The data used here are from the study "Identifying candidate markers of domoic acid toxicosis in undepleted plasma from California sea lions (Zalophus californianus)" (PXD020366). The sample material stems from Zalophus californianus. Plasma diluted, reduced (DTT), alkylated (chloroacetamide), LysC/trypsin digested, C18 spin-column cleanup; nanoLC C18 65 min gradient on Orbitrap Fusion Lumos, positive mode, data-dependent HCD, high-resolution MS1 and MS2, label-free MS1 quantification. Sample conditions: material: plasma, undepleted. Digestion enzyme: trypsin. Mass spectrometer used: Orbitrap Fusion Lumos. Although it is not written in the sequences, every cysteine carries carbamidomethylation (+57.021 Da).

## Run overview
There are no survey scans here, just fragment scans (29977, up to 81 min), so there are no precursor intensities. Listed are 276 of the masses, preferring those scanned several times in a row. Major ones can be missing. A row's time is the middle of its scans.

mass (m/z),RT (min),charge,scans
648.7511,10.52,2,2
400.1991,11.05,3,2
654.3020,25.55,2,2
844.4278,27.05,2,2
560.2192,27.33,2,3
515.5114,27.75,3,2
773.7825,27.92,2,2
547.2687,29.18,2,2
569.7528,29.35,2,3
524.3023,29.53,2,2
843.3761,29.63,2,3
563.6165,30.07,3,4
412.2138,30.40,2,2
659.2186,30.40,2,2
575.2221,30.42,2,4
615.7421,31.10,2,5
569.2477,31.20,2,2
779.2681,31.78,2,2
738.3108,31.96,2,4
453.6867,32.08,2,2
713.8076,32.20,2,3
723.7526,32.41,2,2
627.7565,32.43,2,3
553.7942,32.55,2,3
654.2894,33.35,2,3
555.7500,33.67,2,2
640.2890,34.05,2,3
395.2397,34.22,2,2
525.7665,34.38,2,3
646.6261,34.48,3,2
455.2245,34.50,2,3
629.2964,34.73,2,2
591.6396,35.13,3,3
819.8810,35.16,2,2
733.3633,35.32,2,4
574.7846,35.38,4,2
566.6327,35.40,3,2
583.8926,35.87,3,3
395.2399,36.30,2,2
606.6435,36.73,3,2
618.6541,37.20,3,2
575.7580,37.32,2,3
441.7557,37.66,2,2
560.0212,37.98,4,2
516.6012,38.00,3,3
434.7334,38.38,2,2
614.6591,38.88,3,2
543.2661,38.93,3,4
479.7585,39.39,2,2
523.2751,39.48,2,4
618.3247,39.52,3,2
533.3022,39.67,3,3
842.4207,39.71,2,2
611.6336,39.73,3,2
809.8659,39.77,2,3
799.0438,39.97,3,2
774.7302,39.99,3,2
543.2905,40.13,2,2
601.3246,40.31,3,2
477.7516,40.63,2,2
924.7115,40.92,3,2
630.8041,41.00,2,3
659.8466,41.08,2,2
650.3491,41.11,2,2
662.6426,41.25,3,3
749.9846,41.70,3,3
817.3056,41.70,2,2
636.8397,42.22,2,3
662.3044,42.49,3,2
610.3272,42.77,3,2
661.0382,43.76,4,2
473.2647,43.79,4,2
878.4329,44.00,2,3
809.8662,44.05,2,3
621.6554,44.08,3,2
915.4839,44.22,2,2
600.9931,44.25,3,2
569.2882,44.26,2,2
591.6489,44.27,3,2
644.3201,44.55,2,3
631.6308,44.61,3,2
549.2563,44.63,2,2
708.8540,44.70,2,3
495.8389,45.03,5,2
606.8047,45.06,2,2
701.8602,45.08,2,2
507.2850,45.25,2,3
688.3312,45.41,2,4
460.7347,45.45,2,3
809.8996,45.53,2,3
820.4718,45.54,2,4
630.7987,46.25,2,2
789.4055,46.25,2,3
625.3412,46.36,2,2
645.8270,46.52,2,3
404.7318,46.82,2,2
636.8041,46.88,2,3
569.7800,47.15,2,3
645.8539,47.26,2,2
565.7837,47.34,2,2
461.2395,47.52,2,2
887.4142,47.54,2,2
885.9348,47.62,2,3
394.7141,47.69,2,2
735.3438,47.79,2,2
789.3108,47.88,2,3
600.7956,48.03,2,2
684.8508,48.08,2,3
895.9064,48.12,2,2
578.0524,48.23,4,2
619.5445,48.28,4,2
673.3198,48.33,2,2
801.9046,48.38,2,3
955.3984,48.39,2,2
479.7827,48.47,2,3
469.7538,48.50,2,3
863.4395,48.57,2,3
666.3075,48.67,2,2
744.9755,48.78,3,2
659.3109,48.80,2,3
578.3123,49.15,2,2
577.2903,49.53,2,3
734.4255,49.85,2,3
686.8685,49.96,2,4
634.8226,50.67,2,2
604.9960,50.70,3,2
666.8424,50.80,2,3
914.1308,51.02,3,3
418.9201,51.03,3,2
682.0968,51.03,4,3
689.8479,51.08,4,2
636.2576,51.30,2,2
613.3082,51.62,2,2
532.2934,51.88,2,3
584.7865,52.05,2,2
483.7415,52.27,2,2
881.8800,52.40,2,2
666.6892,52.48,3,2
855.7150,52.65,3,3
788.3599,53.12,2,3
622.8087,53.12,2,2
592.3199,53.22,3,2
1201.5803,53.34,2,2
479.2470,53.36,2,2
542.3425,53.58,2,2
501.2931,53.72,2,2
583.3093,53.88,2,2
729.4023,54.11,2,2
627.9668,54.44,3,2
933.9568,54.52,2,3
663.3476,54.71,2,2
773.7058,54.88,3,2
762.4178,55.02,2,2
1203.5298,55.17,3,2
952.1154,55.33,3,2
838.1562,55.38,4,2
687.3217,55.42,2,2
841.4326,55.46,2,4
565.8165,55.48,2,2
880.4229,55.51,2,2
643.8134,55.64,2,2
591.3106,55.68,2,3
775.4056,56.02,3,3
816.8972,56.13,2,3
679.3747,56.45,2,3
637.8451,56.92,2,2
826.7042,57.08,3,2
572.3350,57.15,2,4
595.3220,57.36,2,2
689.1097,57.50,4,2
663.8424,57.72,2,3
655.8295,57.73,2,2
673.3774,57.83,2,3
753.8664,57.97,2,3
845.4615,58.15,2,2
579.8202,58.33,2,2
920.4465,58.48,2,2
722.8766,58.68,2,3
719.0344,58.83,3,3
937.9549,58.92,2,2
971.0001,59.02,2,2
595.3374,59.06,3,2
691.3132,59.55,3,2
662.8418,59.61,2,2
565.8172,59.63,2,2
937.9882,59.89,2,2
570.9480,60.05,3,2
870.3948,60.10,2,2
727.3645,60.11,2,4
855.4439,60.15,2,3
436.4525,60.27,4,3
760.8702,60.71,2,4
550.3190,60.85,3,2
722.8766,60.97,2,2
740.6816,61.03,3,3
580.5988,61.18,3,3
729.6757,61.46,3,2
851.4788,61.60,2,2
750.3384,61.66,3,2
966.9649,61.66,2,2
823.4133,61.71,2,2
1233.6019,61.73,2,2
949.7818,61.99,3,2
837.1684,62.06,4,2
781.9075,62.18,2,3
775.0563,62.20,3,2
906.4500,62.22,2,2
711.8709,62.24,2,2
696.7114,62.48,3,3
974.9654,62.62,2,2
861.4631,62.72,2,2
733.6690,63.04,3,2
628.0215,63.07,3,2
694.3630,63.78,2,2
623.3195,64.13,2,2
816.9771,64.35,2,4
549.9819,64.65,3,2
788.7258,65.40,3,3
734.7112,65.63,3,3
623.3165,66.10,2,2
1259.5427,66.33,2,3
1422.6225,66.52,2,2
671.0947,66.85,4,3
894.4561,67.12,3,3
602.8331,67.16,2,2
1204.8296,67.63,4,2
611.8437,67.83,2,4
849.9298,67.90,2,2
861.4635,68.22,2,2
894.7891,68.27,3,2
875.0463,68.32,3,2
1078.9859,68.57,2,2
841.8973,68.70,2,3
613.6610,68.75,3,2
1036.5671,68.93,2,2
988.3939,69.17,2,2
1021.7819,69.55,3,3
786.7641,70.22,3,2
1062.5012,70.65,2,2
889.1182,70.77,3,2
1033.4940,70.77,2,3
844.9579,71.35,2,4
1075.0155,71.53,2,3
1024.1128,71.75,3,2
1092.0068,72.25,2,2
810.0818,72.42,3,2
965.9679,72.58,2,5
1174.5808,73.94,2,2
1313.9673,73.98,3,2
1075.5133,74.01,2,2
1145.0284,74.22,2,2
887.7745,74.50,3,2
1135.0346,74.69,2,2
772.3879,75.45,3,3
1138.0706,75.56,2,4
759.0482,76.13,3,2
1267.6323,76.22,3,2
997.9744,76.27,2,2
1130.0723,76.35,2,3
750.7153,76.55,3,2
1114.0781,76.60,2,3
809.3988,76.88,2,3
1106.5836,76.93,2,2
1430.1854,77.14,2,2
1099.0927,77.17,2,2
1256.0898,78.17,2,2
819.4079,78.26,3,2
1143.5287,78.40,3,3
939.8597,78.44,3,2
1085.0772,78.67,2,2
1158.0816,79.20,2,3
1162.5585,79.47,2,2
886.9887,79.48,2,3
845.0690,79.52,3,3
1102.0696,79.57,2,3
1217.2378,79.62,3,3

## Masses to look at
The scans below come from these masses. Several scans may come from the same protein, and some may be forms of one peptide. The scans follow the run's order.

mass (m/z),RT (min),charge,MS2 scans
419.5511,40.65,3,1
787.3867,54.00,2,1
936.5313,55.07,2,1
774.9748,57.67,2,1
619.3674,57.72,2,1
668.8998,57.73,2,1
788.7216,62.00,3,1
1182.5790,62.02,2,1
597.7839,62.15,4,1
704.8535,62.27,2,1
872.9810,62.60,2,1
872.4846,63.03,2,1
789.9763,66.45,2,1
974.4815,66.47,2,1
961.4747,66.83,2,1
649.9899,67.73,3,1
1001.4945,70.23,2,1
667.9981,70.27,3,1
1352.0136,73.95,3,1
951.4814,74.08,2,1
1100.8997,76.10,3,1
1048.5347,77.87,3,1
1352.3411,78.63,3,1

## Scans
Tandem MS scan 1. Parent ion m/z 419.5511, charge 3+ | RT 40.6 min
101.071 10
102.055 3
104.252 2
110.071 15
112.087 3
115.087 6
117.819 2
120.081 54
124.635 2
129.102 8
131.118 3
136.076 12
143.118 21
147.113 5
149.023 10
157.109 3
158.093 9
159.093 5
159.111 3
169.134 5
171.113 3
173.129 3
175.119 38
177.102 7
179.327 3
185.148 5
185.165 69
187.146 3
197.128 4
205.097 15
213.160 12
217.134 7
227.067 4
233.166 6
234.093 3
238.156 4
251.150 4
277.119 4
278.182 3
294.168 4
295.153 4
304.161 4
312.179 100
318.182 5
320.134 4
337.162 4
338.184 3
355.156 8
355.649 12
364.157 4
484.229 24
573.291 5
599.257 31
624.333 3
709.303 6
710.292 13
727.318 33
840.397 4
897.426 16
What each peak is: {"imm Q": 101.07, "imm H": 110.07, "imm R-NH3": 112.09, "imm F": 120.08, "int. GI-CO": 143.12, "y1-H2O": 157.11, "y1-NH3": 158.09, "int. GI": 171.11, "y1": 175.12, "a2": 185.17, "y3-H2O^2+": 205.10, "b2": 213.16, "y2-H2O": 294.17, "y2-NH3": 295.15, "y2": 312.18, "int. IFG": 318.18, "y6-H2O^2+": 355.16, "y6-NH3^2+": 355.65, "y6^2+": 364.16, "y4": 484.23, "y5": 599.26, "y6-H2O": 709.30, "y6-NH3": 710.29, "y6": 727.32, "y7": 840.40, "y8": 897.43}
Candidate: VIFGIQDGDHR (confidence 99%)
Source protein: Complement C3 (C3, A0A6J2C6Z1)

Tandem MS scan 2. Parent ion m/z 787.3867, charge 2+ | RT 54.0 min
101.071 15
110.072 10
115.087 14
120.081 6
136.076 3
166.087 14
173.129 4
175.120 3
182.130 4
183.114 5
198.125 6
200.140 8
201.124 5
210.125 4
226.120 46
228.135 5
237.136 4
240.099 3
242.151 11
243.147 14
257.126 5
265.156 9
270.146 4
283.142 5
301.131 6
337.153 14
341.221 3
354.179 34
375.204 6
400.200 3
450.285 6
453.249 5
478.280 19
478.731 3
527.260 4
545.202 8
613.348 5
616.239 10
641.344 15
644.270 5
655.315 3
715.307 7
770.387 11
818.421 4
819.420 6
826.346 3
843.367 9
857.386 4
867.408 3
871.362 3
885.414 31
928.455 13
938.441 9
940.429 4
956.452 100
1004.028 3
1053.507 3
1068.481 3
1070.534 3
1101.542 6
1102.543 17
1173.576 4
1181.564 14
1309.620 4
What each peak is: {"imm Q": 101.07, "imm H": 110.07, "imm F": 120.08, "imm Y": 136.08, "y1": 166.09, "int. PQ-CO": 198.13, "int. QV-CO": 200.14, "int. PQ": 226.12, "int. QV": 228.14, "int. VH": 237.14, "b2": 242.15, "int. QQ": 257.13, "y2": 265.16, "int. HY": 301.13, "b3": 341.22, "int. PQQ": 354.18, "y3-H2O": 375.20, "int. VHY": 400.20, "a4": 450.29, "int. PQQV": 453.25, "b4": 478.28, "b8^2+": 478.73, "b9^2+": 527.26, "int. HYED": 545.20, "a5": 613.35, "b5": 641.34, "b11^2+": 655.32, "b6": 770.39, "b7-H2O": 867.41, "b7": 885.41, "a8": 928.46, "b8-H2O": 938.44, "b8": 956.45, "b9": 1053.51, "b10": 1181.56, "b11": 1309.62}
Candidate: IQVHYEDAPQQVF (confidence 99%)
Source protein: Complement C3 (C3, A0A6J2C6Z1)

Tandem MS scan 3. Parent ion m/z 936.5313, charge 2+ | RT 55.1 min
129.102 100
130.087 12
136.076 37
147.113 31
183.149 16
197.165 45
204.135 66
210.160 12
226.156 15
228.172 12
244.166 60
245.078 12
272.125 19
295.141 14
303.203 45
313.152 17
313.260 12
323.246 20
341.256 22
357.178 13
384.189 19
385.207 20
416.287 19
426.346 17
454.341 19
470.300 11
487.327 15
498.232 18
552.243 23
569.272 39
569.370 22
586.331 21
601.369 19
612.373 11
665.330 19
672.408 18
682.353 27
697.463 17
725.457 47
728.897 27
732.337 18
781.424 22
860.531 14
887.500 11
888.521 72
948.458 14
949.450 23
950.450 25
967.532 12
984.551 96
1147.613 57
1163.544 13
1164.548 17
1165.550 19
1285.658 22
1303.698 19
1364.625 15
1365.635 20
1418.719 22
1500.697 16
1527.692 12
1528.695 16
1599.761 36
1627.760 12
What each peak is: {"y1-H2O": 129.10, "y1-NH3": 130.09, "imm Y": 136.08, "y1": 147.11, "y2": 204.14, "b2-H2O": 210.16, "b2": 228.17, "int. DGV": 272.13, "int. PSQ-H2O": 295.14, "y3": 303.20, "int. PSQ": 313.15, "a3": 313.26, "b3-H2O": 323.25, "b3": 341.26, "int. PSQA": 384.19, "int. LDGV": 385.21, "y4": 416.29, "a4": 426.35, "b4": 454.34, "y5-NH3": 470.30, "y5": 487.33, "int. PSQAN": 498.23, "int. PSQANA": 569.27, "b5": 569.37, "y6": 601.37, "y7": 672.41, "a7": 697.46, "b7": 725.46, "b14^2+": 728.90, "a8": 860.53, "y9": 887.50, "b8": 888.52, "y10-NH3": 967.53, "y10": 984.55, "y11": 1147.61, "y13": 1303.70, "y14": 1418.72}
Candidate: KVLLDGVYPSQANALVGK (confidence 99%)
Source protein: Complement C3 (C3, A0A6J2C6Z1)

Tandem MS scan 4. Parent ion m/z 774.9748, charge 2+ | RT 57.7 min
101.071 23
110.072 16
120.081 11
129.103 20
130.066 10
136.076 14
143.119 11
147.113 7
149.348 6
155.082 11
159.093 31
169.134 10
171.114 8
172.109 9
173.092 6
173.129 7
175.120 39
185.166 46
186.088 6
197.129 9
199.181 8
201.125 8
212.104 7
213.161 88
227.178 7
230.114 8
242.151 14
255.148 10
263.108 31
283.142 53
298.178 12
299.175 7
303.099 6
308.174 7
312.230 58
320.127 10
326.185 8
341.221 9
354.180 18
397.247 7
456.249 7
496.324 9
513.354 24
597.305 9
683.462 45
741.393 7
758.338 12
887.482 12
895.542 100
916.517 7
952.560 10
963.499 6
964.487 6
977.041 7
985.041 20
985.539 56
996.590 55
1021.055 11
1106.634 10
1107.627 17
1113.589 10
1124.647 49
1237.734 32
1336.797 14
What each peak is: {"imm Q": 101.07, "int. GI-CO": 143.12, "int. GI": 171.11, "y1": 175.12, "a2": 185.17, "int. QT-H2O": 212.10, "b2": 213.16, "int. QT": 230.11, "int. IQ": 242.15, "b3": 312.23, "int. VIQ": 341.22, "y4-NH3": 496.32, "y4": 513.35, "y6": 683.46, "y8": 895.54, "y9": 996.59, "y10-H2O": 1106.63, "y10-NH3": 1107.63, "y10": 1124.65, "y11": 1237.73, "y12": 1336.80}
Candidate: IVVIQTPDGIPIKR (confidence 99%)
Source protein: Complement C3 (C3, A0A6J2C6Z1)

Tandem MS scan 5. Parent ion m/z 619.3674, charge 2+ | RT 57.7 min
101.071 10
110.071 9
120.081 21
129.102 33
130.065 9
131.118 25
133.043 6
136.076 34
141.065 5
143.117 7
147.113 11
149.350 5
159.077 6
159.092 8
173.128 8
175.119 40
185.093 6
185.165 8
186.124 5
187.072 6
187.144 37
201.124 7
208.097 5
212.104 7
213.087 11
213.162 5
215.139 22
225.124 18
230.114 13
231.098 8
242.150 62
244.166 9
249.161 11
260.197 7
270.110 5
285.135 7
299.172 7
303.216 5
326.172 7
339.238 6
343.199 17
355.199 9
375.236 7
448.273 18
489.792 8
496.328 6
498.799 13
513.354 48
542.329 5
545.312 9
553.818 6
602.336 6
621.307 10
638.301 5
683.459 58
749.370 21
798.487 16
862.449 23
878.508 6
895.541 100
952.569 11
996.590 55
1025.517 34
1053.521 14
Relative to scan 4, the neutral mass is about 311.21 Da lighter. The peaks in common include scan 4's y1, y4, y6, y8 and y9.
What each peak is: {"imm Q": 101.07, "y1": 175.12, "int. PD-CO": 185.09, "int. QT-H2O": 212.10, "int. PD": 213.09, "b2-NH3": 225.12, "int. QT": 230.11, "b2": 242.15, "int. PDG": 270.11, "y2": 303.22, "b3-NH3": 326.17, "int. PIK": 339.24, "b3": 343.20, "y8^2+": 448.27, "y9-H2O^2+": 489.79, "y4-NH3": 496.33, "y9^2+": 498.80, "y4": 513.35, "y10-H2O^2+": 553.82, "y6": 683.46, "y7": 798.49, "y8-NH3": 878.51, "y8": 895.54, "y9": 996.59}
Candidate: IQTPDGIPIKR (confidence 99%)
Source protein: Complement C3 (C3, A0A6J2C6Z1)

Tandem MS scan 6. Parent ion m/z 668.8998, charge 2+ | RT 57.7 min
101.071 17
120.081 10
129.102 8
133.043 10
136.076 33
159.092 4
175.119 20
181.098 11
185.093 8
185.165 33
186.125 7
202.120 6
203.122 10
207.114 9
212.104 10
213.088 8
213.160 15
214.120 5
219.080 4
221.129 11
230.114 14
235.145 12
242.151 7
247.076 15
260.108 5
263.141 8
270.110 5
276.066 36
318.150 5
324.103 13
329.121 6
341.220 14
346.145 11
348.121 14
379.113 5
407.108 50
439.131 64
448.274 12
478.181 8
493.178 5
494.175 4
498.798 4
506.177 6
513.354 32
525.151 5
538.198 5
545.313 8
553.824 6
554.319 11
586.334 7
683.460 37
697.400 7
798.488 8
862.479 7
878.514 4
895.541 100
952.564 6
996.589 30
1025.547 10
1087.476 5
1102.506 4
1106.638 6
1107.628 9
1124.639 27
Relative to scan 5, the neutral mass is about 99.06 Da heavier. The peaks in common include that scan's y1, y4, y6, y7, y8, y8^2+, y9 and y9^2+. Shifted by that mass: that scan's b2 to 341.22 (b3 here).
What each peak is: {"imm Q": 101.07, "y1": 175.12, "int. PD-CO": 185.09, "a2": 185.17, "int. QT-CO": 202.12, "int. QT-H2O": 212.10, "int. PD": 213.09, "b2": 213.16, "int. QT": 230.11, "int. IQ": 242.15, "int. PDG": 270.11, "b3": 341.22, "y8^2+": 448.27, "y9^2+": 498.80, "y4": 513.35, "y10-H2O^2+": 553.82, "y10-NH3^2+": 554.32, "y6": 683.46, "y7": 798.49, "y8-NH3": 878.51, "y8": 895.54, "y9": 996.59, "y10-H2O": 1106.64, "y10-NH3": 1107.63, "y10": 1124.64}
Candidate: VIQTPDGIPIKR (confidence 99%)
Source protein: Complement C3 (C3, A0A6J2C6Z1)

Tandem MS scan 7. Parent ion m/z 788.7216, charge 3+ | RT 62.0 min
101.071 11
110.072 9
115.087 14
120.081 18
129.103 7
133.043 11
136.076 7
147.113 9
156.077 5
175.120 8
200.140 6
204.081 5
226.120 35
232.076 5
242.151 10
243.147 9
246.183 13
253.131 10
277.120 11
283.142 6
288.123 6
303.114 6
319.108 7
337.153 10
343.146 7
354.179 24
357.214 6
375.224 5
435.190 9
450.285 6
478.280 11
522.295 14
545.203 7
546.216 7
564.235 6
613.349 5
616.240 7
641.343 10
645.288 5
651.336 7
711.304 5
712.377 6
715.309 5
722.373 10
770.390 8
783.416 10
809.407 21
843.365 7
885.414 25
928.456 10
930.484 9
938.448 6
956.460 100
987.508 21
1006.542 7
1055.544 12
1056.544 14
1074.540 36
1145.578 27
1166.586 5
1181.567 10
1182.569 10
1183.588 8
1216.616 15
Compared with scan 2, this peptide measures about 790.38 Da heavier. Shared peaks include scan 2's b2, b4, b5, b6, b7, b8 and b10. Shifted by that mass: that scan's y2 to 1055.54 (y9 here).
What each peak is: {"imm Q": 101.07, "imm H": 110.07, "imm F": 120.08, "y1-H2O": 129.10, "imm Y": 136.08, "y1": 147.11, "int. PQ": 226.12, "b2": 242.15, "y2": 246.18, "int. EF": 277.12, "int. PQQ": 354.18, "y3-H2O": 357.21, "y3": 375.22, "int. FSAE": 435.19, "a4": 450.29, "b4": 478.28, "y4": 522.30, "int. HYED": 545.20, "a5": 613.35, "b5": 641.34, "y5": 651.34, "y6": 722.37, "b6": 770.39, "y7": 809.41, "b7": 885.41, "a8": 928.46, "b8-H2O": 938.45, "b8": 956.46, "y9": 1055.54, "y9 M+1": 1056.54, "y10-NH3": 1166.59, "b10": 1181.57, "b10 M+1": 1182.57}
Candidate: IQVHYEDAPQQVFSAEFEVK (confidence 99%)
Source protein: Complement C3 (C3, A0A6J2C6Z1)

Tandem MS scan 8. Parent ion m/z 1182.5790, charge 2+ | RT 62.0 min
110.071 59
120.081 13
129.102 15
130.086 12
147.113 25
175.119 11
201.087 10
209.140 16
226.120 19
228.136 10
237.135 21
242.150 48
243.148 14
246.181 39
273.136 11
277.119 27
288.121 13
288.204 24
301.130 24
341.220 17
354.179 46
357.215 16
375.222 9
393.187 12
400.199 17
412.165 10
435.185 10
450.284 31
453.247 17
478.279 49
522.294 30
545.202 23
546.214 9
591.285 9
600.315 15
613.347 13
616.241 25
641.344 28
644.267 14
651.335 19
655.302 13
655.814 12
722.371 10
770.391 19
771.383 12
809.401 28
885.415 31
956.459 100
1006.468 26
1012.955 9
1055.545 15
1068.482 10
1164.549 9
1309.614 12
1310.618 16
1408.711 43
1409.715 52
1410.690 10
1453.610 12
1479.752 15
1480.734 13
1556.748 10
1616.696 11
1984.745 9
Same neutral mass as scan 7, in a different charge state and at about the same time. The peaks in common include that scan's y1, y2, y3, y4, y5, y6, y7 and y9.
What each peak is: {"imm H": 110.07, "imm F": 120.08, "y1-H2O": 129.10, "y1-NH3": 130.09, "y1": 147.11, "int. AE": 201.09, "int. VH-CO": 209.14, "int. PQ": 226.12, "int. QV": 228.14, "int. VH": 237.14, "b2": 242.15, "y2": 246.18, "int. HY-CO": 273.14, "int. EF": 277.12, "int. SAE": 288.12, "int. HY": 301.13, "b3": 341.22, "int. PQQ": 354.18, "y3-H2O": 357.22, "y3": 375.22, "int. VHY": 400.20, "a4": 450.28, "int. PQQV": 453.25, "b4": 478.28, "y4": 522.29, "int. HYED": 545.20, "b10^2+": 591.29, "int. PQQVF": 600.32, "a5": 613.35, "b5": 641.34, "y5": 651.34, "b11^2+": 655.30, "y6": 722.37, "b6": 770.39, "y7": 809.40, "b7": 885.42, "b8": 956.46, "y9": 1055.55, "b10-NH3": 1164.55, "b11": 1309.61, "b11 M+1": 1310.62, "b12": 1408.71, "b12 M+1": 1409.72, "y13": 1479.75}
Candidate: IQVHYEDAPQQVFSAEFEVK (confidence 99%)
Source protein: Complement C3 (C3, A0A6J2C6Z1)

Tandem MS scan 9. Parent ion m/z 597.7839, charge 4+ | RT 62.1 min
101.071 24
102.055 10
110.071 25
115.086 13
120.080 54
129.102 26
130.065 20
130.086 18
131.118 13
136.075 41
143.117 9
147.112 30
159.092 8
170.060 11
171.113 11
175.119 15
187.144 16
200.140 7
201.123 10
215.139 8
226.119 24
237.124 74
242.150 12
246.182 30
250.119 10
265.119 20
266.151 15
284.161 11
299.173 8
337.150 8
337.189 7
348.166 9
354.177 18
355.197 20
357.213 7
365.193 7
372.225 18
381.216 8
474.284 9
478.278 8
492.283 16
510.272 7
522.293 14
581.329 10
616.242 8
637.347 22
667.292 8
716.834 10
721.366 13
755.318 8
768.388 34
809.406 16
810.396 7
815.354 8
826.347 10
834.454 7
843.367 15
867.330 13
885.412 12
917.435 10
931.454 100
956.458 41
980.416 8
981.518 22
What each peak is: -
Candidate: no reliable match

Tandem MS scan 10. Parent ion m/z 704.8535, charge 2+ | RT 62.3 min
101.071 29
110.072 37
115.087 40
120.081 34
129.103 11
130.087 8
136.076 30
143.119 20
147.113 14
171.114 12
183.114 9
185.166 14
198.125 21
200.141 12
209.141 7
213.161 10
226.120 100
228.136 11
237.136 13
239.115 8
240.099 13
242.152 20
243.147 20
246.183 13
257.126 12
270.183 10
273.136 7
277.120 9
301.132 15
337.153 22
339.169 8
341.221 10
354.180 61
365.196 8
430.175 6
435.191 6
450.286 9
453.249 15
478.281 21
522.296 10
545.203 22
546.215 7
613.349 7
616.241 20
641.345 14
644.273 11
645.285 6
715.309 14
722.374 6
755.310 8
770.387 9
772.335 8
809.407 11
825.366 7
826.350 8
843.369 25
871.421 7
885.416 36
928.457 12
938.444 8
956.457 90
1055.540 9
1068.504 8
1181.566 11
Compared with scan 7, the neutral mass is about 955.45 Da lighter. Recurring here: that scan's y1, y2, y4, y6, y7 and y9. Shifted by that mass: that scan's b10 to 226.12 (b2 here).
What each peak is: {"imm Q": 101.07, "imm F": 120.08, "y1-H2O": 129.10, "y1-NH3": 130.09, "y1": 147.11, "a2": 198.13, "b2": 226.12, "y2": 246.18, "b3-NH3": 337.15, "b3": 354.18, "int. FSAE": 435.19, "b4": 453.25, "y4": 522.30, "y6": 722.37, "y7": 809.41, "y9": 1055.54}
Candidate: PQQVFSAEFEVK (confidence 90%)
Source protein: Complement C3 (C3, A0A6J2C6Z1)

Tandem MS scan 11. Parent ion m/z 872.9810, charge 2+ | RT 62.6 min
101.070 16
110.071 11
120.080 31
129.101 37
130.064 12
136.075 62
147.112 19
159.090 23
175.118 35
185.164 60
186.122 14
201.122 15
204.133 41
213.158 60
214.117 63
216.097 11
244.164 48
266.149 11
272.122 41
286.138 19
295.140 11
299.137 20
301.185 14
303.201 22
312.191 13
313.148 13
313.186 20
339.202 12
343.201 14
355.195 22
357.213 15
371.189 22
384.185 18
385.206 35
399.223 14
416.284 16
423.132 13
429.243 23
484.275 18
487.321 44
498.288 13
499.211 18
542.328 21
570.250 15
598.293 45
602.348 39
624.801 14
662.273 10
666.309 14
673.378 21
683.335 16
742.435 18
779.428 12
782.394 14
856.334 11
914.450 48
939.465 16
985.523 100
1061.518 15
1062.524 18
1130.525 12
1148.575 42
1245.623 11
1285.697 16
Compared with scan 3, this peptide measures about 127.10 Da lighter. Shared peaks include scan 3's y1, y2, y3, y4 and y5.
What each peak is: {"imm Q": 101.07, "y1-H2O": 129.10, "imm Y": 136.08, "y1": 147.11, "a2": 185.16, "y2-H2O": 186.12, "y2": 204.13, "b2": 213.16, "int. DGV": 272.12, "int. LDG": 286.14, "int. PSQ-H2O": 295.14, "y3": 303.20, "int. PSQ": 313.15, "int. AN(+0.98)AL": 371.19, "int. PSQA": 384.19, "int. LDGV": 385.21, "int. LLDG": 399.22, "y4": 416.28, "y5": 487.32, "b5": 498.29, "int. PSQAN(+0.98)": 499.21, "int. PSQAN(+0.98)A": 570.25, "y6": 602.35, "y7": 673.38, "y10": 985.52, "y11": 1148.58}
Candidate: VLLDGVYPSQAN(+0.98)ALVGK (confidence 99%)
Source protein: Complement C3 (C3, A0A6J2C6Z1)

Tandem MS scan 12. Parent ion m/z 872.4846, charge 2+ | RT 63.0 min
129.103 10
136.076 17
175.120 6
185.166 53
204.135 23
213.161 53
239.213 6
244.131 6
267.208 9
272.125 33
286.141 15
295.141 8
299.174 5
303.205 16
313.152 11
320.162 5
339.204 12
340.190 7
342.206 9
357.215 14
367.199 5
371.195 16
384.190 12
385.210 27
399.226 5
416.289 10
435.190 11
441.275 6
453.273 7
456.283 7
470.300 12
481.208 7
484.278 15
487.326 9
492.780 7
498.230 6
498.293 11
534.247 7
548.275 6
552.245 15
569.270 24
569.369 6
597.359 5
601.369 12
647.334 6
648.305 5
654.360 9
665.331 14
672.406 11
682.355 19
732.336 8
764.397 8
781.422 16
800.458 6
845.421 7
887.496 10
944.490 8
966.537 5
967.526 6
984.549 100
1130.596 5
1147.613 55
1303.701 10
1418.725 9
Against scan 11, this peptide measures about 0.99 Da lighter. Recurring here: that scan's b2, b5, y2, y3, y4 and y5. Moved by the same mass: that scan's y6 to 601.37, y10 to 984.55.
What each peak is: {"y1-H2O": 129.10, "imm Y": 136.08, "a2": 185.17, "y2": 204.14, "b2": 213.16, "int. DGV": 272.13, "int. LDG": 286.14, "int. PSQ-H2O": 295.14, "int. NAL": 299.17, "y3": 303.21, "int. PSQ": 313.15, "int. GVY": 320.16, "int. LLD": 342.21, "int. PSQA": 384.19, "int. LDGV": 385.21, "int. LLDG": 399.23, "y4": 416.29, "int. DGVY": 435.19, "b4": 441.28, "y5-NH3": 470.30, "y5": 487.33, "y10^2+": 492.78, "int. PSQAN": 498.23, "b5": 498.29, "int. PSQANA": 569.27, "a6": 569.37, "b6": 597.36, "y6": 601.37, "y7": 672.41, "y8": 800.46, "y9": 887.50, "y10-H2O": 966.54, "y10-NH3": 967.53, "y10": 984.55, "y11-NH3": 1130.60, "y11": 1147.61, "y13": 1303.70, "y14": 1418.73}
Candidate: VLLDGVYPSQANALVGK (confidence 99%)
Source protein: Complement C3 (C3, A0A6J2C6Z1)

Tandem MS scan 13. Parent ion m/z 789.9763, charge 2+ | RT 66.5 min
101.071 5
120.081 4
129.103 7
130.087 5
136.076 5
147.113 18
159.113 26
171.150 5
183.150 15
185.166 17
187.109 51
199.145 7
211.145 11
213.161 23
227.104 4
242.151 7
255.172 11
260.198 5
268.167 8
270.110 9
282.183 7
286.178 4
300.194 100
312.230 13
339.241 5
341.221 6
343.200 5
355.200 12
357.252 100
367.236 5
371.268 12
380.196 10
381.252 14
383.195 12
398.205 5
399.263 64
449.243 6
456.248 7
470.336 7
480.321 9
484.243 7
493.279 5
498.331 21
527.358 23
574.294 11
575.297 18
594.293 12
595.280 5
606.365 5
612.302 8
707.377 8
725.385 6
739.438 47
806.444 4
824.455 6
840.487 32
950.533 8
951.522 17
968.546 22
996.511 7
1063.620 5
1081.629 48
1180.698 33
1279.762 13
What each peak is: {"imm Q": 101.07, "y1-H2O": 129.10, "y1-NH3": 130.09, "y1": 147.11, "a2": 159.11, "int. VV-CO": 171.15, "int. IP-CO": 183.15, "int. VI-CO": 185.17, "b2": 187.11, "int. VV": 199.15, "int. IP": 211.15, "int. VI": 213.16, "int. IQ": 242.15, "y2": 260.20, "int. GIP": 268.17, "int. PDG": 270.11, "b3-H2O": 282.18, "b3": 300.19, "int. VIV": 312.23, "y3-H2O": 339.24, "int. VIQ": 341.22, "int. IQT": 343.20, "y3": 357.25, "a4": 371.27, "b4-H2O": 381.25, "int. PDGI": 383.20, "b4": 399.26, "y4": 470.34, "b5-H2O": 480.32, "b5": 498.33, "y5": 527.36, "y7": 739.44, "y8": 840.49, "y9-H2O": 950.53, "y9-NH3": 951.52, "y9": 968.55, "y10-H2O": 1063.62, "y10": 1081.63, "y11": 1180.70, "y12": 1279.76}
Candidate: SVIVVIQTPDGIPIK (confidence 99%)
Source protein: Complement C3 (C3, A0A6J2C6Z1)

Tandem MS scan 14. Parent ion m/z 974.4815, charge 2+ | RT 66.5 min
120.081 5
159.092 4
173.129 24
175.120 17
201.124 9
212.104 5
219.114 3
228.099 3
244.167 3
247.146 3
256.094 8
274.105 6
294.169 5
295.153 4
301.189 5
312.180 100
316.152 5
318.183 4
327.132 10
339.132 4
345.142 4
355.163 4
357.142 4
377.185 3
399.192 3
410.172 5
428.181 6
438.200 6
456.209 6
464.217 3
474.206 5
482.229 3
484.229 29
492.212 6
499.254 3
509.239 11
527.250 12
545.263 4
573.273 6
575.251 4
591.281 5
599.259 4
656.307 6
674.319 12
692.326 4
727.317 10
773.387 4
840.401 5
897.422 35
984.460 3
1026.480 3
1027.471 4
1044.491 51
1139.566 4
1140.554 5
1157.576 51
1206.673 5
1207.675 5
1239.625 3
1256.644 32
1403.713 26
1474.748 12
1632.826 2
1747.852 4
Against scan 1, the neutral mass is about 691.32 Da heavier. Recurring here: that scan's y1, y2, y4, y5, y6, y7 and y8.
What each peak is: {"imm F": 120.08, "a2": 173.13, "y1": 175.12, "b2": 201.12, "int. AF": 219.11, "int. FV": 247.15, "int. DGT-H2O": 256.09, "int. DGT": 274.11, "y2-H2O": 294.17, "y2-NH3": 295.15, "y2": 312.18, "b3": 316.15, "int. AFV": 318.18, "int. DGTA": 345.14, "b4-H2O": 355.16, "int. GTAF": 377.19, "b5-H2O": 456.21, "y4": 484.23, "b6-H2O": 527.25, "b6": 545.26, "y5": 599.26, "b7-H2O": 674.32, "b7": 692.33, "y6": 727.32, "b8-H2O": 773.39, "y7": 840.40, "y8": 897.42, "y9-H2O": 1026.48, "y9-NH3": 1027.47, "y9": 1044.49, "y10-H2O": 1139.57, "y10-NH3": 1140.55, "y10": 1157.58, "y11-NH3": 1239.63, "y11": 1256.64, "y12": 1403.71, "y13": 1474.75, "y15": 1632.83, "y16": 1747.85}
Candidate: TVDGTAFVIFGIQDGDHR (confidence 99%)
Source protein: Complement C3 (C3, A0A6J2C6Z1)

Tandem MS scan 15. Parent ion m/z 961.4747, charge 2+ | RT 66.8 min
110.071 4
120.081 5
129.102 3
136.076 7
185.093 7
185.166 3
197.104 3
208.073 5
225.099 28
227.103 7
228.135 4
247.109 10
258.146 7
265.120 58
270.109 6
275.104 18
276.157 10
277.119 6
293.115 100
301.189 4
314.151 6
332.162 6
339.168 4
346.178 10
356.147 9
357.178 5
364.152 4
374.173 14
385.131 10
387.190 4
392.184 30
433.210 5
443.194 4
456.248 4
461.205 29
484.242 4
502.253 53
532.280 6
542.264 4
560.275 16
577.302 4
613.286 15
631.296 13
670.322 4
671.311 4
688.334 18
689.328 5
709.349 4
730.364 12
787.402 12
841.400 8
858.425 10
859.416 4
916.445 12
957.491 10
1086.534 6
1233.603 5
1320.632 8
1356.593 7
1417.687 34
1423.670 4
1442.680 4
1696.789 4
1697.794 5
What each peak is: {"imm F": 120.08, "y1-H2O": 129.10, "imm Y": 136.08, "int. PS": 185.09, "int. EP": 227.10, "int. VQ": 228.14, "y2-H2O": 258.15, "a2": 265.12, "b2-H2O": 275.10, "y2": 276.16, "int. FE": 277.12, "b2": 293.12, "int. PSF-H2O": 314.15, "int. PSF": 332.16, "int. EVQ-H2O": 339.17, "int. EPE": 356.15, "int. EVQ": 357.18, "int. SFE": 364.15, "b3-H2O": 374.17, "y3-H2O": 387.19, "b3": 392.18, "int. EVQV": 456.25, "int. PSFE": 461.21, "y4-H2O": 484.24, "y4": 502.25, "int. PSFEV": 560.28, "y5-H2O": 613.29, "y5": 631.30, "int. PSFEVQ": 688.33, "y12^2+": 709.35, "y6": 730.36, "y7-NH3": 841.40, "y7": 858.43, "y8": 957.49, "y9": 1086.53, "y10": 1233.60, "y11": 1320.63, "y12": 1417.69}
Candidate: EYVLPSFEVQVEPEEK (confidence 99%)
Source protein: Complement C3 (C3, A0A6J2C6Z1)

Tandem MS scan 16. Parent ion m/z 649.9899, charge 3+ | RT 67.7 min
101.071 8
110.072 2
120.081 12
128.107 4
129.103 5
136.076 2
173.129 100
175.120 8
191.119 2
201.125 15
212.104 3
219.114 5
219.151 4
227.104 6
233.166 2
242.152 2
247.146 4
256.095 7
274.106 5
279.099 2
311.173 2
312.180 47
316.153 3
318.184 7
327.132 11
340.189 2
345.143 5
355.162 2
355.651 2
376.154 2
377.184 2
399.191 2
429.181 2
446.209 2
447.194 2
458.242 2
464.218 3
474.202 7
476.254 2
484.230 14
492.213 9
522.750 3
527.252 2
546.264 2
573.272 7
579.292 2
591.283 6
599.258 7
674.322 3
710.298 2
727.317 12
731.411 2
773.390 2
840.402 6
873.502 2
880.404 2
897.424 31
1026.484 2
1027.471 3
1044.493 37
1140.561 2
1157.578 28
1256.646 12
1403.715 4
The same neutral mass as scan 14, in a different charge state. Recurring here: that scan's y5, y6, y7, y8, y9, y10, y11 and y12.
What each peak is: {"imm Q": 101.07, "imm H": 110.07, "imm F": 120.08, "a2": 173.13, "y1": 175.12, "int. AF-CO": 191.12, "b2": 201.13, "int. AF": 219.11, "int. FV-CO": 219.15, "int. IQ": 242.15, "int. FV": 247.15, "int. DGT-H2O": 256.10, "int. DGT": 274.11, "y2": 312.18, "b3": 316.15, "int. AFV": 318.18, "int. DGTA": 345.14, "b4-H2O": 355.16, "y6-NH3^2+": 355.65, "int. GTAF": 377.18, "y4": 484.23, "y9^2+": 522.75, "b6-H2O": 527.25, "y10^2+": 579.29, "y5": 599.26, "b7-H2O": 674.32, "y6": 727.32, "b8-H2O": 773.39, "y7": 840.40, "y8-NH3": 880.40, "y8": 897.42, "y9-H2O": 1026.48, "y9-NH3": 1027.47, "y9": 1044.49, "y10-NH3": 1140.56, "y10": 1157.58, "y11": 1256.65, "y12": 1403.72}
Candidate: TVDGTAFVIFGIQDGDHR (confidence 99%)
Source protein: Complement C3 (C3, A0A6J2C6Z1)

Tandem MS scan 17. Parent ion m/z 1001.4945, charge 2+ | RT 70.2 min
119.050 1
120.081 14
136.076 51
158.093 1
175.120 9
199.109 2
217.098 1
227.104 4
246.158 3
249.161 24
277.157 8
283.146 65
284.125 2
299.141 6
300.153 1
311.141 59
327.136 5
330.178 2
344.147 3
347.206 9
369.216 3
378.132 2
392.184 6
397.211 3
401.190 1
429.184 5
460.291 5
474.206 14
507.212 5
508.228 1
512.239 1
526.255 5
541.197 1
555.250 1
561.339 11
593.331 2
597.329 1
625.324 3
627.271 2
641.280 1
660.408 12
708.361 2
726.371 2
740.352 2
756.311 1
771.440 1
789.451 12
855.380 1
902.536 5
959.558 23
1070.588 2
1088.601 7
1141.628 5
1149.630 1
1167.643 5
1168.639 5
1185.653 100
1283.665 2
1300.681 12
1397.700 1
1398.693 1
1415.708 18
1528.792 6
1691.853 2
What each peak is: {"imm F": 120.08, "imm Y": 136.08, "y1-NH3": 158.09, "y1": 175.12, "int. PE-CO": 199.11, "int. PE": 227.10, "y2": 246.16, "int. YI-CO": 249.16, "int. YI": 277.16, "a2": 283.15, "int. PEG": 284.13, "int. YY-CO": 299.14, "b2": 311.14, "int. YY": 327.14, "y3-NH3": 330.18, "int. IDD": 344.15, "y3": 347.21, "int. YID": 392.18, "int. PEGL": 397.21, "y4": 460.29, "b3": 474.21, "int. YIDD": 507.21, "int. PEGLE": 526.26, "int. YYID": 555.25, "y5": 561.34, "y11^2+": 593.33, "int. PEGLEV": 625.32, "y6": 660.41, "y13^2+": 708.36, "y7-H2O": 771.44, "y7": 789.45, "y8": 902.54, "y9": 959.56, "y10-H2O": 1070.59, "y10": 1088.60, "y11-H2O": 1167.64, "y11-NH3": 1168.64, "y11": 1185.65, "y12-NH3": 1283.67, "y12": 1300.68, "y13-H2O": 1397.70, "y13-NH3": 1398.69, "y13": 1415.71, "y14": 1528.79, "y15": 1691.85}
Candidate: FYYIDDPEGLEVTITAR (confidence 99%)
Source protein: Complement C3 (C3, A0A6J2C6Z1)

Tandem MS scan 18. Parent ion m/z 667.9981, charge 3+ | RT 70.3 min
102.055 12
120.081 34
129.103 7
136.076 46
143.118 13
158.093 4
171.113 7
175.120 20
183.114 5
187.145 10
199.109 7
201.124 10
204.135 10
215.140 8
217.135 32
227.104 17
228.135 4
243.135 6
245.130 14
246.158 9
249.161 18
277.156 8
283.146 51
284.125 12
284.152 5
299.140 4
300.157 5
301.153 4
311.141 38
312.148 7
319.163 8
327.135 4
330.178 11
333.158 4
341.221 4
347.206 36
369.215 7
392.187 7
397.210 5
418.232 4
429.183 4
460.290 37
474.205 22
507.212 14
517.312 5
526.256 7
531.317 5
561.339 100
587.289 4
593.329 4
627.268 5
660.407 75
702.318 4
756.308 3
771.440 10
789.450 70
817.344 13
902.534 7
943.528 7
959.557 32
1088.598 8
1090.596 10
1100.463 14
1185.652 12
The same neutral mass as scan 17, at another charge and at about the same time. Recurring here: scan 17's y5, y6, y7, y8, y9, y10, y11 and y11^2+.
What each peak is: {"imm E": 102.06, "imm F": 120.08, "imm Y": 136.08, "int. GL-CO": 143.12, "y1-NH3": 158.09, "int. GL": 171.11, "y1": 175.12, "int. VT-H2O": 183.11, "int. TI-CO": 187.15, "int. PE-CO": 199.11, "int. VT": 201.12, "int. TI": 215.14, "int. PE": 227.10, "int. LE": 243.14, "y2": 246.16, "int. YI-CO": 249.16, "int. YI": 277.16, "a2": 283.15, "int. PEG": 284.13, "int. YY-CO": 299.14, "int. EGL": 300.16, "b2": 311.14, "int. YY": 327.14, "y3-NH3": 330.18, "y3": 347.21, "int. YID": 392.19, "int. PEGL": 397.21, "y4": 460.29, "b3": 474.21, "int. YIDD": 507.21, "int. PEGLE": 526.26, "y5": 561.34, "b4": 587.29, "y11^2+": 593.33, "y6": 660.41, "b5": 702.32, "y7-H2O": 771.44, "y7": 789.45, "b6": 817.34, "y8": 902.53, "y9": 959.56, "y10": 1088.60, "b9": 1100.46, "y11": 1185.65}
Candidate: FYYIDDPEGLEVTITAR (confidence 99%)
Source protein: Complement C3 (C3, A0A6J2C6Z1)

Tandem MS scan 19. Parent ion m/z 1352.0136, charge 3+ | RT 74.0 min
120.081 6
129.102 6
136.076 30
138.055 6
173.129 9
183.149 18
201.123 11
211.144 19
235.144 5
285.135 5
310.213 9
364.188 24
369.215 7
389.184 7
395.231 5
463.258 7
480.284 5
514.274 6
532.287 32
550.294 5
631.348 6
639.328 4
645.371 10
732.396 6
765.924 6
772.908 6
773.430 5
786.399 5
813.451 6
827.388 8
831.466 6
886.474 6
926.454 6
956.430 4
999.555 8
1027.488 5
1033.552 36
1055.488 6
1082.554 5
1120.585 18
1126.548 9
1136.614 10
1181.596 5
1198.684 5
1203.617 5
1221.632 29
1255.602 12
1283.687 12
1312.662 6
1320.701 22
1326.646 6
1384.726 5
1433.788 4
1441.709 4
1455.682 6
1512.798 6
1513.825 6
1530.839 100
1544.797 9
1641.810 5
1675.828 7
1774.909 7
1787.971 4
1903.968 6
What each peak is: {"imm F": 120.08, "y1-H2O": 129.10, "imm Y": 136.08, "a2": 173.13, "int. IP-CO": 183.15, "b2": 201.12, "int. IP": 211.14, "int. HF": 285.14, "int. PIV": 310.21, "b3": 364.19, "int. PYQ": 389.18, "y3": 395.23, "b4": 463.26, "y4-H2O": 514.27, "y4": 532.29, "b5": 550.29, "b6-H2O": 631.35, "int. PYQIH": 639.33, "y5": 645.37, "b7-H2O": 732.40, "y13^2+": 765.92, "b15^2+": 772.91, "y6": 773.43, "int. PYQIHF": 786.40, "y14-H2O^2+": 813.45, "b8-H2O": 831.47, "y8": 1033.55, "y9": 1120.59, "y21-NH3^2+": 1181.60, "b11": 1198.68, "y10-H2O": 1203.62, "y10": 1221.63, "y11": 1320.70, "y12": 1433.79, "y13-NH3": 1513.83, "y13": 1530.84, "b15": 1544.80, "b16": 1675.83, "b17": 1774.91, "y16": 1787.97, "b18": 1903.97}
Candidate: SLYVSVTVVLHSGSDMVEAEYSGIPIVTSPYQIHFTK (confidence 90%)
Source protein: Complement C3 (C3, A0A6J2C6Z1)

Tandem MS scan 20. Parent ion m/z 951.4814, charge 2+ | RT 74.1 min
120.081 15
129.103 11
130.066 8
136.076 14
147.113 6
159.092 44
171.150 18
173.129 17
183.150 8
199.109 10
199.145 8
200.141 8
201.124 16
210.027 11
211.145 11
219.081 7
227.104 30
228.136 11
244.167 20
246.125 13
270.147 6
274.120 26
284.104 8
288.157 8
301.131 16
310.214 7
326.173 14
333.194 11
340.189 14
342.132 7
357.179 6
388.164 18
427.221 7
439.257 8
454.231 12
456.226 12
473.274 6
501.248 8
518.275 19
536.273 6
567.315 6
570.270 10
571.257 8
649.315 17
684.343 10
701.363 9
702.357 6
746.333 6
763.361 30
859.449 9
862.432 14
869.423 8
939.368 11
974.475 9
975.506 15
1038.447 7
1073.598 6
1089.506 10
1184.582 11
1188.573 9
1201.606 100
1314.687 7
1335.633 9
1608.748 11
What each peak is: {"y1-H2O": 129.10, "y1": 147.11, "imm W": 159.09, "a2": 173.13, "int. IP-CO": 183.15, "int. PE-CO": 199.11, "int. NI-CO": 200.14, "b2": 201.12, "int. IP": 211.15, "int. PE": 227.10, "int. NI": 228.14, "int. SW-CO": 246.13, "b3-H2O": 270.15, "int. SW": 274.12, "b3": 288.16, "int. WN": 301.13, "y2": 333.19, "int. IPE": 340.19, "int. SWN": 388.16, "int. PELV": 439.26, "int. NIPE": 454.23, "b4-H2O": 456.23, "y4-NH3": 501.25, "y4": 518.28, "b5-H2O": 570.27, "b5-NH3": 571.26, "y5": 649.32, "b6-NH3": 684.34, "b6": 701.36, "y6-NH3": 746.33, "y6": 763.36, "y7": 862.43, "y8": 975.51, "y10-NH3": 1184.58, "y10": 1201.61, "y11": 1314.69}
Candidate: SLSWNIPELVNMGQWK (confidence 99%)
Source protein: Complement C3 (C3, A0A6J2C6Z1)

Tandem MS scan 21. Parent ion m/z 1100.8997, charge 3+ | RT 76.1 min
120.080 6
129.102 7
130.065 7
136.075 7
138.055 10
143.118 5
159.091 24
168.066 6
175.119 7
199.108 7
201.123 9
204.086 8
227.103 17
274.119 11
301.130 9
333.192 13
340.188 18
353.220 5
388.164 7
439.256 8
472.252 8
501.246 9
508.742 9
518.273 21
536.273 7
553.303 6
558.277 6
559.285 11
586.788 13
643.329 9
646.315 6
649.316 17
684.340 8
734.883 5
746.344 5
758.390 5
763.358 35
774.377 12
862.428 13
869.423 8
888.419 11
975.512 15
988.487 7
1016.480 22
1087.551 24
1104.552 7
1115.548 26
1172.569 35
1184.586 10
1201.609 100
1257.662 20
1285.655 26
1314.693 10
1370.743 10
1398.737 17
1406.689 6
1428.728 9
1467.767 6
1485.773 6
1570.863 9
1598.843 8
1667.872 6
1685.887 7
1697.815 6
What each peak is: {"y1-H2O": 129.10, "imm W": 159.09, "int. PE-CO": 199.11, "int. SL": 201.12, "int. PE": 227.10, "int. SW": 274.12, "int. WN": 301.13, "y2": 333.19, "int. IPE": 340.19, "int. SWN": 388.16, "int. PELV": 439.26, "b4": 472.25, "y4-NH3": 501.25, "b9^2+": 508.74, "y4": 518.27, "int. PELVN": 553.30, "b10^2+": 558.28, "b5": 559.29, "b11^2+": 586.79, "b12^2+": 643.33, "b6": 646.32, "y5": 649.32, "int. PELVNM": 684.34, "y6": 763.36, "b7": 774.38, "y7": 862.43, "b8": 888.42, "y8": 975.51, "a9": 988.49, "b9": 1016.48, "a10": 1087.55, "y9": 1104.55, "b10": 1115.55, "b11": 1172.57, "y10-NH3": 1184.59, "y10": 1201.61, "a12": 1257.66, "b12": 1285.66, "y11": 1314.69, "a13": 1370.74, "b13": 1398.74, "y12": 1428.73, "b14-H2O": 1467.77, "b14": 1485.77, "a15": 1570.86, "b15": 1598.84, "b16-H2O": 1667.87, "b16": 1685.89}
Candidate: RDSLSSQNQVGILSLSWNIPELVNMGQWK at M+1 (confidence 99%)
Source protein: Complement C3 (C3, A0A6J2C6Z1)

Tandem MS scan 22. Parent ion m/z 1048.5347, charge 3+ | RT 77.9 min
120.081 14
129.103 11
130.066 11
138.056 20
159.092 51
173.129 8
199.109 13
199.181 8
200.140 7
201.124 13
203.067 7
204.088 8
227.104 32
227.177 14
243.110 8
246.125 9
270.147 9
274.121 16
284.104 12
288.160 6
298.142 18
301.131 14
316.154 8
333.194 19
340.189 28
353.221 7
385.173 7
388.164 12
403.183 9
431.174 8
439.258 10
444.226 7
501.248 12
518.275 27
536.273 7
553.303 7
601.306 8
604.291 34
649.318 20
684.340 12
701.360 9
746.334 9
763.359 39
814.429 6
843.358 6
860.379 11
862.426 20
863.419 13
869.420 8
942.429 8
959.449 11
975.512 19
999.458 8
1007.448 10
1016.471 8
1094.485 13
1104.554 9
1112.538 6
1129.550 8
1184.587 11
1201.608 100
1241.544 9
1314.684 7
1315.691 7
Relative to scan 20, this peptide measures about 1241.63 Da heavier. Shared peaks include that scan's y2, y4, y5, y6, y7, y8, y10 and y11.
What each peak is: {"y1-H2O": 129.10, "imm W": 159.09, "int. SL-CO": 173.13, "int. PE-CO": 199.11, "int. IL-CO": 199.18, "int. SL": 201.12, "b2": 203.07, "int. PE": 227.10, "int. IL": 227.18, "int. QN": 243.11, "int. SW-CO": 246.13, "int. SW": 274.12, "a3": 288.16, "b3-H2O": 298.14, "int. WN": 301.13, "b3": 316.15, "y2": 333.19, "int. IPE": 340.19, "b4-H2O": 385.17, "int. SWN": 388.16, "b4": 403.18, "int. NMGQ": 431.17, "int. PELV": 439.26, "y3-NH3": 444.23, "y4-NH3": 501.25, "y4": 518.28, "int. PELVN": 553.30, "y10^2+": 601.31, "y5": 649.32, "int. PELVNM": 684.34, "y6-NH3": 746.33, "y6": 763.36, "b8-NH3": 843.36, "b8": 860.38, "y7": 862.43, "b9-NH3": 942.43, "b9": 959.45, "y8": 975.51, "b10": 1016.47, "y9": 1104.55, "b11-NH3": 1112.54, "b11": 1129.55, "y10-NH3": 1184.59, "y10": 1201.61, "y11": 1314.68, "y11 M+1": 1315.69}
Candidate: DSLSSQNQVGILSLSWNIPELVNMGQWK (confidence 99%)
Source protein: Complement C3 (C3, A0A6J2C6Z1)

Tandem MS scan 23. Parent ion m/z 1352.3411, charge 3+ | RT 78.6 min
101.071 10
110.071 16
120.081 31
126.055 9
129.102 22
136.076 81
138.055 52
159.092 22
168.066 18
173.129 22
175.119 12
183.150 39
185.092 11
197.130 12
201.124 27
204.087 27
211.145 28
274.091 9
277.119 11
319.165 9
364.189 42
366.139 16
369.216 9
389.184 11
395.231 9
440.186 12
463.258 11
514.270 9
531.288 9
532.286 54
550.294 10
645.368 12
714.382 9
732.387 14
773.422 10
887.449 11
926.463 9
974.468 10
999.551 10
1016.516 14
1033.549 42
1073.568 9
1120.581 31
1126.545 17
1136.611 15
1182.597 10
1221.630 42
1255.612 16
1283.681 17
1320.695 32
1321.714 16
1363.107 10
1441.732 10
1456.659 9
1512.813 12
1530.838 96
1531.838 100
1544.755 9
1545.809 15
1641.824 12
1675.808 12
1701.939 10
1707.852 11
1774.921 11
What each peak is: {"imm Q": 101.07, "imm H": 110.07, "imm F": 120.08, "y1-H2O": 129.10, "imm Y": 136.08, "a2": 173.13, "int. IP-CO": 183.15, "int. SP": 185.09, "b2": 201.12, "int. IP": 211.15, "b3": 364.19, "int. PYQ": 389.18, "y3": 395.23, "b4": 463.26, "y4-H2O": 514.27, "y4": 532.29, "b5": 550.29, "y5": 645.37, "b7-H2O": 732.39, "y6": 773.42, "y8-NH3": 1016.52, "y8": 1033.55, "y9": 1120.58, "y10": 1221.63, "y22^2+": 1255.61, "y11": 1320.70, "y13-H2O": 1512.81, "y13": 1530.84, "y13 M+1": 1531.84, "y28-H2O^2+": 1544.76, "b16": 1675.81, "b17": 1774.92}
Candidate: SLYVSVTVVLHSGSDMVEAEYSGIPIVTSPYQIHFTK at M+1 (confidence 90%)
Source protein: Complement C3 (C3, A0A6J2C6Z1)

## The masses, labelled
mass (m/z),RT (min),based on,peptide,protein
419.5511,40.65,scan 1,VIFGIQDGDHR,Complement C3 (A0A6J2C6Z1)
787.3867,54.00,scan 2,IQVHYEDAPQQVF,Complement C3 (A0A6J2C6Z1)
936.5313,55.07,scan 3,KVLLDGVYPSQANALVGK,Complement C3 (A0A6J2C6Z1)
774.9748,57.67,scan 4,IVVIQTPDGIPIKR,Complement C3 (A0A6J2C6Z1)
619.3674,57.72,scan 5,IQTPDGIPIKR,Complement C3 (A0A6J2C6Z1)
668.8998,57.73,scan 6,VIQTPDGIPIKR,Complement C3 (A0A6J2C6Z1)
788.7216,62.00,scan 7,IQVHYEDAPQQVFSAEFEVK,Complement C3 (A0A6J2C6Z1)
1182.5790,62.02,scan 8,IQVHYEDAPQQVFSAEFEVK,Complement C3 (A0A6J2C6Z1)
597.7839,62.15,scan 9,unknown,-
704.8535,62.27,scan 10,PQQVFSAEFEVK,Complement C3 (A0A6J2C6Z1)
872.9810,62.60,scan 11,VLLDGVYPSQAN(+0.98)ALVGK,Complement C3 (A0A6J2C6Z1)
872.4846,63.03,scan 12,VLLDGVYPSQANALVGK,Complement C3 (A0A6J2C6Z1)
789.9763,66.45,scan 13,SVIVVIQTPDGIPIK,Complement C3 (A0A6J2C6Z1)
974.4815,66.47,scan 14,TVDGTAFVIFGIQDGDHR,Complement C3 (A0A6J2C6Z1)
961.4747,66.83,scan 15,EYVLPSFEVQVEPEEK,Complement C3 (A0A6J2C6Z1)
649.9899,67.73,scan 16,TVDGTAFVIFGIQDGDHR,Complement C3 (A0A6J2C6Z1)
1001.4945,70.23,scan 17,FYYIDDPEGLEVTITAR,Complement C3 (A0A6J2C6Z1)
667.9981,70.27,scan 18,FYYIDDPEGLEVTITAR,Complement C3 (A0A6J2C6Z1)
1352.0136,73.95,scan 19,SLYVSVTVVLHSGSDMVEAEYSGIPIVTSPYQIHFTK,Complement C3 (A0A6J2C6Z1)
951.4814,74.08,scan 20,SLSWNIPELVNMGQWK,Complement C3 (A0A6J2C6Z1)
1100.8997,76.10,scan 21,RDSLSSQNQVGILSLSWNIPELVNMGQWK at M+1,Complement C3 (A0A6J2C6Z1)
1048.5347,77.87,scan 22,DSLSSQNQVGILSLSWNIPELVNMGQWK,Complement C3 (A0A6J2C6Z1)
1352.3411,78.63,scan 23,SLYVSVTVVLHSGSDMVEAEYSGIPIVTSPYQIHFTK at M+1,Complement C3 (A0A6J2C6Z1)

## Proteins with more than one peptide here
- Scans 1, 2, 3, 4, 5, 6, 7, 8, 10, 11, 12, 13, 14, 15, 16, 17, 18, 19, 20, 21, 22 and 23: 17 peptides of Complement C3 (C3, A0A6J2C6Z1). These scans cover residues 160-256, 262-279 and 303-357 of its 1661 residues.